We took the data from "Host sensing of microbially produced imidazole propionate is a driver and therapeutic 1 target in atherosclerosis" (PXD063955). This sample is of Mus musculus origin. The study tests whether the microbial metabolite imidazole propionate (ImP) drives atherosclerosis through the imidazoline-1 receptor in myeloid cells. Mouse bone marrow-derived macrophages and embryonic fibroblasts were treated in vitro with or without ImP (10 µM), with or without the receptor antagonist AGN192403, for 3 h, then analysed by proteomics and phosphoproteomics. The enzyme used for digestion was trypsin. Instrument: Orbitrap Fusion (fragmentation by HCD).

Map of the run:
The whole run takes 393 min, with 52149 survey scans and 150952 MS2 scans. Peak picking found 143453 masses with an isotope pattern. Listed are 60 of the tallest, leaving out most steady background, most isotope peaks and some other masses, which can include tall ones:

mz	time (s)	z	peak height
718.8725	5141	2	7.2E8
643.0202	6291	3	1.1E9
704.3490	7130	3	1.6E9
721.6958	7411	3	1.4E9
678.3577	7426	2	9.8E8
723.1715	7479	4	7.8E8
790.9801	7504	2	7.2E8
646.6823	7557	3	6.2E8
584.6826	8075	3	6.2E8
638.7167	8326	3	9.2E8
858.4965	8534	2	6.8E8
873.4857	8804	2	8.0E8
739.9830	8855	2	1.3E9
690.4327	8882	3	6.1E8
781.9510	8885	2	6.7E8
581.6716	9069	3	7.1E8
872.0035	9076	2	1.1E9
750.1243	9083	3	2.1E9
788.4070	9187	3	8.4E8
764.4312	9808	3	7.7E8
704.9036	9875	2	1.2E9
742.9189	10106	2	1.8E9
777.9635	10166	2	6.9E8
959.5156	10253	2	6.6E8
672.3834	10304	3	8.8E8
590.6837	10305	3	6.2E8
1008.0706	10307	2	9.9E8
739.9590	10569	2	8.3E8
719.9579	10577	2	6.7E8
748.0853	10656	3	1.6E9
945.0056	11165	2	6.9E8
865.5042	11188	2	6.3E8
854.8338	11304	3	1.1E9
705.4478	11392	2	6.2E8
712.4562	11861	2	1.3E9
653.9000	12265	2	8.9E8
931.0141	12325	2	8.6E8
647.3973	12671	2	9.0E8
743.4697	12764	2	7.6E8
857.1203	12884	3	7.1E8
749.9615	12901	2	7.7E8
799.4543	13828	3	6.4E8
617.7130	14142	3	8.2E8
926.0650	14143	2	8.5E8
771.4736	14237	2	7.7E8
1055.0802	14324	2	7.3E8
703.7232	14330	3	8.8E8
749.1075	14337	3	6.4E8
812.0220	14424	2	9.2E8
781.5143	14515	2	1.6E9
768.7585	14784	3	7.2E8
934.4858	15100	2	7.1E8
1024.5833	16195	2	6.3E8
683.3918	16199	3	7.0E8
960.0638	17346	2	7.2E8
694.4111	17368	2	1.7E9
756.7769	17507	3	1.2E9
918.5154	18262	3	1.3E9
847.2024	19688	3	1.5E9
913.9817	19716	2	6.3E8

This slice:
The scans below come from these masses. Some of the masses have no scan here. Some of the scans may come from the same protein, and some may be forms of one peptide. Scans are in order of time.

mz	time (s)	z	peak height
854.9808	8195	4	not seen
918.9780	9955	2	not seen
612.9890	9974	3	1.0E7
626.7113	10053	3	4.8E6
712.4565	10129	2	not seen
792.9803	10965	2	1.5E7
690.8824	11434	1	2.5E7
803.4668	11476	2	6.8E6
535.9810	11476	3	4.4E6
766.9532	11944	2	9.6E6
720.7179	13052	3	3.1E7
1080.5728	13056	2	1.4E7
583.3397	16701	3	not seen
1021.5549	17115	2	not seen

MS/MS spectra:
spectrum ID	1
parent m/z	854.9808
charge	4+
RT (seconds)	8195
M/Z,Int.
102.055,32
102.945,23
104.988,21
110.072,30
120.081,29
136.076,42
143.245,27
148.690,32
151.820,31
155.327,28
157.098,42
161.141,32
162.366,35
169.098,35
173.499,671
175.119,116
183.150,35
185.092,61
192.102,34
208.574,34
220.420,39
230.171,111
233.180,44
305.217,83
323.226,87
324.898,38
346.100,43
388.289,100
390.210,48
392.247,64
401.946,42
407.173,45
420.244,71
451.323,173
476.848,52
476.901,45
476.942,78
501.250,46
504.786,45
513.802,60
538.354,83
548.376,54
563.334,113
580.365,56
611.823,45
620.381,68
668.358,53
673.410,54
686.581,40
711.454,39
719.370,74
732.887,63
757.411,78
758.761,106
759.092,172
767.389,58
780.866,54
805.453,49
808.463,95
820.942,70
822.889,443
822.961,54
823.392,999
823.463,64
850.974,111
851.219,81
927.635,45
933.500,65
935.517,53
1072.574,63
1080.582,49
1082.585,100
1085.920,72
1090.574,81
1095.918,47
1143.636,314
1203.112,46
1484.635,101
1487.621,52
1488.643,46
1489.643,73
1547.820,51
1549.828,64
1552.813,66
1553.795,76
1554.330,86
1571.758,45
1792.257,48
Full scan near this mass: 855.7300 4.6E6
Fragment ions: 175.119 [y1]; 390.210 [y3]; 719.370 [y6]; 933.500 [y8]; 1143.636 [y10]; 513.802 [b3++]; 563.334 [b4++]; 820.942 [b8++]; 758.761 [b11+++]; 102.055 [E immonium]; 305.217 [tag ion]; 759.092 [b11+++ M+1]
Possible peptides:
  (tmtpro)-K(tmtpro)C(cam)EVLC(cam)NQSNK(tmtpro)PITLTVEQSR (highly likely)

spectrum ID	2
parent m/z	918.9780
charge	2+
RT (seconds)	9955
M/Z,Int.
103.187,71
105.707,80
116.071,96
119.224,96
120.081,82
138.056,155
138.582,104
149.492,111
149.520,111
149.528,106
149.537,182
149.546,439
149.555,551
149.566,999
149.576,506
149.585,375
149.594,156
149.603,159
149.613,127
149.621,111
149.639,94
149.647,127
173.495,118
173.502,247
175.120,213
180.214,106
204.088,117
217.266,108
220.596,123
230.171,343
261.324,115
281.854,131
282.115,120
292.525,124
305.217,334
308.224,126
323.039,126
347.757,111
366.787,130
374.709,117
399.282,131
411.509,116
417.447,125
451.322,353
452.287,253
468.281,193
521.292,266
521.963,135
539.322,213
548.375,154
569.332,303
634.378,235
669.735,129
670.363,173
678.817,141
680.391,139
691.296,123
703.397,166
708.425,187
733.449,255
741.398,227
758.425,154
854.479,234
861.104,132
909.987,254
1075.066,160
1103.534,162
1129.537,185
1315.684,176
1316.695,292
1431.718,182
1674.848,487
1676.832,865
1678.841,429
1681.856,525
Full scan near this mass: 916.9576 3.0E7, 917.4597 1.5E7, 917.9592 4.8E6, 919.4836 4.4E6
Fragment ions: 451.322 [y1]; 708.425 [y3]; 452.287 [b1]; 539.322 [b2]; 670.363 [b3]; 741.398 [b4]; 854.479 [b5]; 1129.537 [b7]; 909.987 [prec-H2O++]; 120.081 [F immonium]; 305.217 [tag ion]
Possible peptides:
  (tmtpro)-FSMALC(cam)DQEK(tmtpro) (highly likely)
Likely interfering peptide: (tmtpro)-TDLVSEEELNNLR (2+, m/z 918.49): 175.120 [y1]; 521.292 [b2]; 634.378 [b3]; 733.449 [b4]; 758.425 [y6]; 1103.534 [y9]

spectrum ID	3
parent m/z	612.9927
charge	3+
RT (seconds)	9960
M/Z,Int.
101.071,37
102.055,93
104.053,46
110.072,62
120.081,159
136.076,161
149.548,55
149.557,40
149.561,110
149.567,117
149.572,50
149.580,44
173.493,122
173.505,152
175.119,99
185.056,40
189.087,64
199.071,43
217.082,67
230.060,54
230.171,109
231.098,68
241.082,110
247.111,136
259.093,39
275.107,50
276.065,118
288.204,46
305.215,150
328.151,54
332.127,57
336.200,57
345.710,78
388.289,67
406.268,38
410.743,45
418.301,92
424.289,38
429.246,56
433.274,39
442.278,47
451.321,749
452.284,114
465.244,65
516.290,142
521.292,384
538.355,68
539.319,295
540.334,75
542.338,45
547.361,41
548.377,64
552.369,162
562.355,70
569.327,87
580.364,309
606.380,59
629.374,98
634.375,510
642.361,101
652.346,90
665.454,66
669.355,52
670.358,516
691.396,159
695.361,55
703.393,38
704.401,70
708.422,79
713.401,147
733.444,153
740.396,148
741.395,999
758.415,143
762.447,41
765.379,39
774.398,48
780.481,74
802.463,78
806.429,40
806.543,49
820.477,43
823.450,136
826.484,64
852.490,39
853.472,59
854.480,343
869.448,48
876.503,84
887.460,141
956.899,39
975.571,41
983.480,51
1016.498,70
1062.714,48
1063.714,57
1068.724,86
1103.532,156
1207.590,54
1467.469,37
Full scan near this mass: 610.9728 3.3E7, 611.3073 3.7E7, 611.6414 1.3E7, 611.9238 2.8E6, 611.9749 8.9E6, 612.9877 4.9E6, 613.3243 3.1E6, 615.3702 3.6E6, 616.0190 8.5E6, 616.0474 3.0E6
The same neutral mass as scan 2, in a different charge state and at about the same time. The peaks in common include scan 2's b1, b2, b3, b4, b5, y1 and y3.
Fragment ions: 451.321 [y1]; 580.364 [y2]; 708.422 [y3]; 823.450 [y4]; 983.480 [y5]; 452.284 [b1]; 539.319 [b2]; 670.358 [b3]; 741.395 [b4]; 854.480 [b5]; 562.355 [y2-H2O]; 691.396 [y3-NH3]; 345.710 [y3-H2O++]; 806.429 [y4-NH3]; 652.346 [b3-H2O]; 424.289 [a1]; 642.361 [a3]; 713.401 [a4]; 826.484 [a5]; 101.071 [Q immonium]; 102.055 [E immonium]; 104.053 [M immonium]; 120.081 [F immonium]; 305.215 [tag ion]
Possible peptides:
  (tmtpro)-FSMALC(cam)DQEK(tmtpro) (highly likely)

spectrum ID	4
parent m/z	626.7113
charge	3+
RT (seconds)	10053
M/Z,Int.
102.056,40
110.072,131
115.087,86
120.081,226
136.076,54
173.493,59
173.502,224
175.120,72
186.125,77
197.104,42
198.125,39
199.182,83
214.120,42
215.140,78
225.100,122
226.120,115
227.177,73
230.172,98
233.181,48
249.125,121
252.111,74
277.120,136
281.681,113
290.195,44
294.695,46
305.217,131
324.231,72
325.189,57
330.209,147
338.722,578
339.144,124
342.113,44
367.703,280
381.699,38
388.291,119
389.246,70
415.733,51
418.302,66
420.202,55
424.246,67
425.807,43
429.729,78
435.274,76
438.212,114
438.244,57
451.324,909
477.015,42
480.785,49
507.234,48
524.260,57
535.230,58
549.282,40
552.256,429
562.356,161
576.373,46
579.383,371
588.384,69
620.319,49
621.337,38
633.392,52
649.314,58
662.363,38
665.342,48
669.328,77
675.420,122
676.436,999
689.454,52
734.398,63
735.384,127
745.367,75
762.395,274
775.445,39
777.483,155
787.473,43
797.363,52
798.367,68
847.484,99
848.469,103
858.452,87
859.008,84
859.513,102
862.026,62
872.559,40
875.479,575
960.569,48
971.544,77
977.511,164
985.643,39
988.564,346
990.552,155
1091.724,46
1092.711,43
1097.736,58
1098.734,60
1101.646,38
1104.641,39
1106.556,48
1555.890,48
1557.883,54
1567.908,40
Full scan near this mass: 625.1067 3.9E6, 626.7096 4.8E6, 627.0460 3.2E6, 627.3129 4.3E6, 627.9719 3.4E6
Fragment ions: 451.324 [y1]; 579.383 [y2]; 290.195 [y2++]; 676.436 [y3]; 338.722 [y3++]; 777.483 [y4]; 389.246 [y4++]; 214.120 [b2]; 438.212 [b4]; 552.256 [b5]; 649.314 [b6]; 762.395 [b7]; 381.699 [b7++]; 875.479 [b8]; 438.244 [b8++]; 988.564 [b9]; 1101.646 [b10]; 562.356 [y2-NH3]; 281.681 [y2-NH3++]; 330.209 [y3-NH3++]; 872.559 [y5-H2O]; 985.643 [y6-H2O]; 1098.734 [y7-H2O]; 420.202 [b4-H2O]; 535.230 [b5-NH3]; 745.367 [b7-NH3]; 858.452 [b8-NH3]; 429.729 [b8-NH3++]; 971.544 [b9-NH3]; 186.125 [a2]; 524.260 [a5]; 734.398 [a7]; 847.484 [a8]; 960.569 [a9]; 197.104 [int SH-CO]; 198.125 [int PQ-CO]; 199.182 [int LL-CO]; 215.140 [int LT]; 225.100 [int SH]; 226.120 [int PQ]; 227.177 [int LL]; 252.111 [int HN]; 324.231 [int PLL]; 325.189 [int NPL]; 339.144 [int SHN]; 110.072 [H immonium]; 305.217 [tag ion]
Possible peptides:
  NVSHNPLLLLTPQK(tmtpro) (almost certain)

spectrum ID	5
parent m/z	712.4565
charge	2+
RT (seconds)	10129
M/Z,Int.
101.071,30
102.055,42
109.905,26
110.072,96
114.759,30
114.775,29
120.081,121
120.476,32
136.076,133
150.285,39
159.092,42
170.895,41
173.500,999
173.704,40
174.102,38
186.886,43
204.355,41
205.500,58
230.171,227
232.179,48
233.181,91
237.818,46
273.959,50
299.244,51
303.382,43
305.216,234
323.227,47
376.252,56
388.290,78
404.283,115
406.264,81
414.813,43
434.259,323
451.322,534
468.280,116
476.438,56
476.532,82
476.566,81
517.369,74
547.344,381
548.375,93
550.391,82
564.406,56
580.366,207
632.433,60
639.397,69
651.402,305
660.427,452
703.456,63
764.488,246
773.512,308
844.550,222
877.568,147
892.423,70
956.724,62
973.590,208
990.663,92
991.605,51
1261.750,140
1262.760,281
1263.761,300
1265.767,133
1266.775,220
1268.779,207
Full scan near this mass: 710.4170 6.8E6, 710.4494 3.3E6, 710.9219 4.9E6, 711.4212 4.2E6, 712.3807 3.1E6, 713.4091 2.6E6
Fragment ions: 451.322 [y1]; 580.366 [y2]; 651.402 [y3]; 764.488 [y4]; 877.568 [y5]; 990.663 [y6]; 434.259 [b1]; 547.344 [b2]; 660.427 [b3]; 773.512 [b4]; 844.550 [b5]; 973.590 [b6]; 406.264 [a1]; 632.433 [a3]; 703.456 [prec-H2O++]; 102.055 [E immonium]; 305.216 [tag ion]
Possible peptides:
  (tmtpro)-ELLLAEK(tmtpro) (almost certain)

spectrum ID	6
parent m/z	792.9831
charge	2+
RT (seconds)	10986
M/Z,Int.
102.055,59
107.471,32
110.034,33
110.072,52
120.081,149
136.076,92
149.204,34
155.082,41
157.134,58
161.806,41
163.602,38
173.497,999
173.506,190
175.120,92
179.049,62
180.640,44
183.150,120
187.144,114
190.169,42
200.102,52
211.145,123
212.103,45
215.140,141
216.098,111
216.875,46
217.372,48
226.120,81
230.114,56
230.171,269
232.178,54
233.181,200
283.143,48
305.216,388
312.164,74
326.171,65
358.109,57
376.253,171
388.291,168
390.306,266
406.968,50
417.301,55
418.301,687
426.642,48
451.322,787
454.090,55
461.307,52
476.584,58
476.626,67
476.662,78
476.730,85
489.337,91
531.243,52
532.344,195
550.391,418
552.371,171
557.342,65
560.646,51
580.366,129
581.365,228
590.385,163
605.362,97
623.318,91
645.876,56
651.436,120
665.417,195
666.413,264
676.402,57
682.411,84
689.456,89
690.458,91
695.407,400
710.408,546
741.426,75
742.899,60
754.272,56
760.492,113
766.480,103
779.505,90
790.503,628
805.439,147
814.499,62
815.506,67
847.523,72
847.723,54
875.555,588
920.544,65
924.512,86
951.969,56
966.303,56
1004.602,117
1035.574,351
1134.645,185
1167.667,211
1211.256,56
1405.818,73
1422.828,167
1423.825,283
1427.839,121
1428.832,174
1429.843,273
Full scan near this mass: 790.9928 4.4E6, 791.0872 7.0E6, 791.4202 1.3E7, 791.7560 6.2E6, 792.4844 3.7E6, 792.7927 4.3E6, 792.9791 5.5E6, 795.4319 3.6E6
Fragment ions: 451.322 [y1]; 550.391 [y2]; 665.417 [y3]; 875.555 [y5]; 1004.602 [y6]; 1167.667 [y7]; 418.301 [b1]; 581.365 [b2]; 710.408 [b3]; 920.544 [b5]; 1035.574 [b6]; 1134.645 [b7]; 760.492 [y4-H2O]; 390.306 [a1]; 682.411 [a3]; 326.171 [int PLD]; 102.055 [E immonium]; 136.076 [Y immonium]; 305.216 [tag ion]
Possible peptides:
  (tmtpro)-IYEPLDVK(tmtpro) (almost certain)
Likely interfering peptide: (tmtpro)-AITVASQTNC(cam)PLYVTK(tmtpro) (3+, m/z 792.11): 489.337 [b2]; 552.371 [y2]; 590.385 [b3]; 651.436 [y3]; 689.456 [b4]; 814.499 [y4]; 847.523 [b6]

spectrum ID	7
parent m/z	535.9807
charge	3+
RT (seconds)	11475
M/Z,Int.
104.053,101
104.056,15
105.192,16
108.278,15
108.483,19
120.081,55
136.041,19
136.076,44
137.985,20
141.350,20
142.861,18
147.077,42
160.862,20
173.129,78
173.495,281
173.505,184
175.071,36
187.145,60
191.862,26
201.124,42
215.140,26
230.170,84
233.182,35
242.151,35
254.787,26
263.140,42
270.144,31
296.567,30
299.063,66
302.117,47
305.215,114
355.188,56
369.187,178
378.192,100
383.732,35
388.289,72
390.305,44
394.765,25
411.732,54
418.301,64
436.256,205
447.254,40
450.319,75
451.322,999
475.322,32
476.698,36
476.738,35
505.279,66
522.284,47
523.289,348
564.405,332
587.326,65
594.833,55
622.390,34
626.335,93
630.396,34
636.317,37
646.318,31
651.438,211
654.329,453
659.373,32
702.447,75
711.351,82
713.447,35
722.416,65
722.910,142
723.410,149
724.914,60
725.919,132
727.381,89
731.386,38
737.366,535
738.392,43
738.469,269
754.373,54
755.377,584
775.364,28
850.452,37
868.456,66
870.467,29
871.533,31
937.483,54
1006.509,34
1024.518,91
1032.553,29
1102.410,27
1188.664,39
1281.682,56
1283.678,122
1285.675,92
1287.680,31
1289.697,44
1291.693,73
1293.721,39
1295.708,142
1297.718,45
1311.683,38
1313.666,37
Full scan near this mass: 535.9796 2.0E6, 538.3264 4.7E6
Fragment ions: 451.322 [y1]; 564.405 [y2]; 651.438 [y3]; 738.469 [y4]; 436.256 [b1]; 523.289 [b2]; 654.329 [b3]; 755.377 [b4]; 868.456 [b5]; 505.279 [b2-H2O]; 636.317 [b3-H2O]; 737.366 [b4-H2O]; 850.452 [b5-H2O]; 937.483 [b6-H2O]; 1024.518 [b7-H2O]; 626.335 [a3]; 727.381 [a4]; 147.077 [int SS-CO]; 173.129 [int LS-CO]; 175.071 [int SS]; 187.145 [int TL-CO]; 201.124 [int LS]; 215.140 [int TL]; 104.053 [M immonium]; 305.215 [tag ion]
Possible peptides:
  (tmtpro)-MSMTLSSLK(tmtpro) (almost certain)

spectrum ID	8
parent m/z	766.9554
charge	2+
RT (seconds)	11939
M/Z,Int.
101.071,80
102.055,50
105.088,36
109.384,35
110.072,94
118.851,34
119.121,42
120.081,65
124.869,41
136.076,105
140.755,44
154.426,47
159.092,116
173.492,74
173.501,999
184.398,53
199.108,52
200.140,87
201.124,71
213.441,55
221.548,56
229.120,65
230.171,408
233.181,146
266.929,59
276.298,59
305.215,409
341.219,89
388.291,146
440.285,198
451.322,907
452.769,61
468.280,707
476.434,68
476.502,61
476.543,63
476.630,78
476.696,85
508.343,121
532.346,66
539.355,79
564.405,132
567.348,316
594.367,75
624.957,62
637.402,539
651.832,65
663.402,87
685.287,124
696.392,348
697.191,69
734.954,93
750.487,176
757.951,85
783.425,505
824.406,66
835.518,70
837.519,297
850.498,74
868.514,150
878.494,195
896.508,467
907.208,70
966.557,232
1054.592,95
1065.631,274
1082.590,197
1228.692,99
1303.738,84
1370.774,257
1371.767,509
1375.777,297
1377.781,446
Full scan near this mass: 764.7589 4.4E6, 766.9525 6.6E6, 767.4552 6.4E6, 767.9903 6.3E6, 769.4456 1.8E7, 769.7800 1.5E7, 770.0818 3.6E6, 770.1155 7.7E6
Fragment ions: 451.322 [y1]; 637.402 [y2]; 750.487 [y3]; 837.519 [y4]; 966.557 [y5]; 1065.631 [y6]; 468.280 [b1]; 567.348 [b2]; 696.392 [b3]; 783.425 [b4]; 896.508 [b5]; 1082.590 [b6]; 878.494 [b5-H2O]; 440.285 [a1]; 539.355 [a2]; 868.514 [a5]; 1054.592 [a6]; 757.951 [prec-H2O++]; 201.124 [int SL]; 229.120 [int VE]; 102.055 [E immonium]; 136.076 [Y immonium]; 159.092 [W immonium]; 305.215 [tag ion]
Possible peptides:
  (tmtpro)-YVESLWK(tmtpro) (almost certain)

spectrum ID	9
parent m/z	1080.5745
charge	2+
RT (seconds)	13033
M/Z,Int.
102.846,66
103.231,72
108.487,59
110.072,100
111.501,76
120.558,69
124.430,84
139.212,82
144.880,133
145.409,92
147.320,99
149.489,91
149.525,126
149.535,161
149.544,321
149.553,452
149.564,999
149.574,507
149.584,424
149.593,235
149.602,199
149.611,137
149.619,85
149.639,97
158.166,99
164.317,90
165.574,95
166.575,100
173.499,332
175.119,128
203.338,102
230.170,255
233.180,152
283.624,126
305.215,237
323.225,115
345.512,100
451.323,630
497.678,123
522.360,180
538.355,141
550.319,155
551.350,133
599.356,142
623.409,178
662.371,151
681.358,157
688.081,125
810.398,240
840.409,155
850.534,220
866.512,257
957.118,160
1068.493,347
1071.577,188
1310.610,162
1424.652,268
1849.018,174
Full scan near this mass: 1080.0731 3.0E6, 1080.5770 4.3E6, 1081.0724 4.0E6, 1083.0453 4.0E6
Fragment ions: 451.323 [y1]; 522.360 [y2]; 623.409 [y3]; 850.534 [y5]; 550.319 [b3]; 681.358 [b4]; 810.398 [b5]; 1068.493 [b7]; 1310.610 [b9]; 1424.652 [b10]; 1071.577 [prec-H2O++]; 305.215 [tag ion]
Possible peptides:
  (tmtpro)-GSTMEEELENITAK(tmtpro) (almost certain)

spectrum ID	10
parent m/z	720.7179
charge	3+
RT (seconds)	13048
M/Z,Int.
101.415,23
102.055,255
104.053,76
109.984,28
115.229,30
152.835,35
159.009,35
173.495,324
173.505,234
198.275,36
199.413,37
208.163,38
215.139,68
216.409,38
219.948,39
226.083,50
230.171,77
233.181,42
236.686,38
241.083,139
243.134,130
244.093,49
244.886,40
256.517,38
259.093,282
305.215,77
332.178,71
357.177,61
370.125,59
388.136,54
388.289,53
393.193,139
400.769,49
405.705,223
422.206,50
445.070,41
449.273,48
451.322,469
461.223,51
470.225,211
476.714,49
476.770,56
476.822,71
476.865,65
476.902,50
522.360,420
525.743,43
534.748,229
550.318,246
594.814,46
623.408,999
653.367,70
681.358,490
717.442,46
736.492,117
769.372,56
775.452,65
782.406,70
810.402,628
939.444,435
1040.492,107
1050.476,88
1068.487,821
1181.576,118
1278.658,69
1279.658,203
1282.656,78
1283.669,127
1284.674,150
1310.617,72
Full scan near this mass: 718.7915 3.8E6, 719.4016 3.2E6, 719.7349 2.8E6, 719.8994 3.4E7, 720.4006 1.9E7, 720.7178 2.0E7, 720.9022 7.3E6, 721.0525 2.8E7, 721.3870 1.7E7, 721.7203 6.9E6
The same neutral mass as scan 9, in a different charge state and at about the same time. The peaks in common include scan 9's b3, b4, b5, b7, b9, y1, y2 and y3.
Fragment ions: 451.322 [y1]; 522.360 [y2]; 623.408 [y3]; 736.492 [y4]; 449.273 [b2]; 550.318 [b3]; 681.358 [b4]; 810.402 [b5]; 939.444 [b6]; 1068.487 [b7]; 1181.576 [b8]; 1310.617 [b9]; 1050.476 [b7-H2O]; 653.367 [a4]; 782.406 [a5]; 1040.492 [a7]; 215.139 [int IT]; 226.083 [int EN-H2O]; 241.083 [int EE-H2O]; 243.134 [int EL]; 244.093 [int EN]; 259.093 [int EE]; 357.177 [int LEN]; 370.125 [int EEE-H2O]; 388.136 [int EEE]; 102.055 [E immonium]; 104.053 [M immonium]; 305.215 [tag ion]
Possible peptides:
  (tmtpro)-GSTMEEELENITAK(tmtpro) (almost certain)

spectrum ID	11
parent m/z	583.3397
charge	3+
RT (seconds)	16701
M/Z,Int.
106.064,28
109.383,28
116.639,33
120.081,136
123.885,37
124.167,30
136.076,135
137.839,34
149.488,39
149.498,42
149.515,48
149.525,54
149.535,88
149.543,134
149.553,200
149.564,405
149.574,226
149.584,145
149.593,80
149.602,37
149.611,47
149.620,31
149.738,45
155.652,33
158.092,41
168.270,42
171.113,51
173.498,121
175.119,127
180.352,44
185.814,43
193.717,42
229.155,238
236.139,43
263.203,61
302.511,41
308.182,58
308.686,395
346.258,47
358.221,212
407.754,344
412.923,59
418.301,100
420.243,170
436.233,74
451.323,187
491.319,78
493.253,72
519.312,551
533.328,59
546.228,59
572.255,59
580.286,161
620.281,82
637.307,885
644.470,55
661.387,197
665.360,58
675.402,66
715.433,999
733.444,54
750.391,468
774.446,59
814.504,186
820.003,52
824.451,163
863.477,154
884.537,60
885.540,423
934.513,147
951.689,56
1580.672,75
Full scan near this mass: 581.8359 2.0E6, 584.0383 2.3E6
Fragment ions: 175.119 [y1]; 436.233 [y4]; 493.253 [y5]; 580.286 [y6]; 637.307 [y7]; 750.391 [y8]; 863.477 [y9]; 934.513 [y10]; 420.243 [b1]; 519.312 [b2]; 715.433 [b4]; 814.504 [b5]; 885.540 [b6]; 158.092 [y1-NH3]; 620.281 [y7-NH3]; 491.319 [a2]; 171.113 [int VA]; 120.081 [F immonium]
Possible peptides:
  (tmtpro)-DVPVVAILGSGGGFR (almost certain)

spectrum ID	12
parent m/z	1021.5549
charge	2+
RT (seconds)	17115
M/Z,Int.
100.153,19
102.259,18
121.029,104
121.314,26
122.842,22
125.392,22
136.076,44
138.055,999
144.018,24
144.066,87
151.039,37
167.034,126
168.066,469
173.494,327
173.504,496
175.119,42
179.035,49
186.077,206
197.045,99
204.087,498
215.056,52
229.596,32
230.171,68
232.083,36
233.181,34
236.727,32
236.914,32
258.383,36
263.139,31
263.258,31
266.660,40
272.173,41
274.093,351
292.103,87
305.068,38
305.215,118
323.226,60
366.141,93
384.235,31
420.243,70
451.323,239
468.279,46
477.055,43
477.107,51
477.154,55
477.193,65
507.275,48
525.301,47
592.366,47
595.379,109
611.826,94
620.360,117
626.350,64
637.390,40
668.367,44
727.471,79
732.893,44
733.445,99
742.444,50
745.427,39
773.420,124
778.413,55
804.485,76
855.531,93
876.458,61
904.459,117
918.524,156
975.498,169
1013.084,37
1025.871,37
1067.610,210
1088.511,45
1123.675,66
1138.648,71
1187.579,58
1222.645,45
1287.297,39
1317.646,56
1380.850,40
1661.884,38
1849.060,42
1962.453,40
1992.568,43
Fragment ions: 451.323 [y1]; 595.379 [y3]; 742.444 [y4]; 855.531 [y5]; 1067.610 [y7]; 1138.648 [y8]; 468.279 [b1]; 525.301 [b2]; 626.350 [b3]; 773.420 [b4]; 904.459 [b5]; 975.498 [b6]; 1187.579 [b8]; 745.427 [a4]; 136.076 [Y immonium]; 305.215 [tag ion]
Possible peptides:
  (tmtpro)-YGTFMAPDLFGSK(tmtpro) (almost certain)

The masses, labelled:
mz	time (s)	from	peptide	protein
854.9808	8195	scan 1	(tmtpro)-K(tmtpro)C(cam)EVLC(cam)NQSNK(tmtpro)PITLTVEQSR	Tm9sf4
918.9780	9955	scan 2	(tmtpro)-FSMALC(cam)DQEK(tmtpro)	Pla2g4a
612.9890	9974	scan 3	(tmtpro)-FSMALC(cam)DQEK(tmtpro)	Pla2g4a
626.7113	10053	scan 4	NVSHNPLLLLTPQK(tmtpro)	Pla2g4a
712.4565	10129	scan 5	(tmtpro)-ELLLAEK(tmtpro)	Pla2g4a (or a close relative)
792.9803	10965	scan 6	(tmtpro)-IYEPLDVK(tmtpro)	Pla2g4a
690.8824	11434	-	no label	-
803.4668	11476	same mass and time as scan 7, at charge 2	(tmtpro)-MSMTLSSLK(tmtpro)	Pla2g4a
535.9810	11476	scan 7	(tmtpro)-MSMTLSSLK(tmtpro)	Pla2g4a
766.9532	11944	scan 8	(tmtpro)-YVESLWK(tmtpro)	Pla2g4a
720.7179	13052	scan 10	(tmtpro)-GSTMEEELENITAK(tmtpro)	Pla2g4a
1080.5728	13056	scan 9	(tmtpro)-GSTMEEELENITAK(tmtpro)	Pla2g4a
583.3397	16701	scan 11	(tmtpro)-DVPVVAILGSGGGFR	Pla2g4a
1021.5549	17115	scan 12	(tmtpro)-YGTFMAPDLFGSK(tmtpro)	Pla2g4a

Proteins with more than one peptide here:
- Scans 2, 3, 4, 5, 6, 7, 8, 9, 10, 11 and 12: 9 peptides of Cytosolic phospholipase A2 (Pla2g4a, P47713). These scans cover residues 146-155, 186-200, 258-271, 275-281, 308-316, 359-371, 414-427, 533-540 and 588-594 of its 748 residues. 1 of the peptides could also come from a close relative.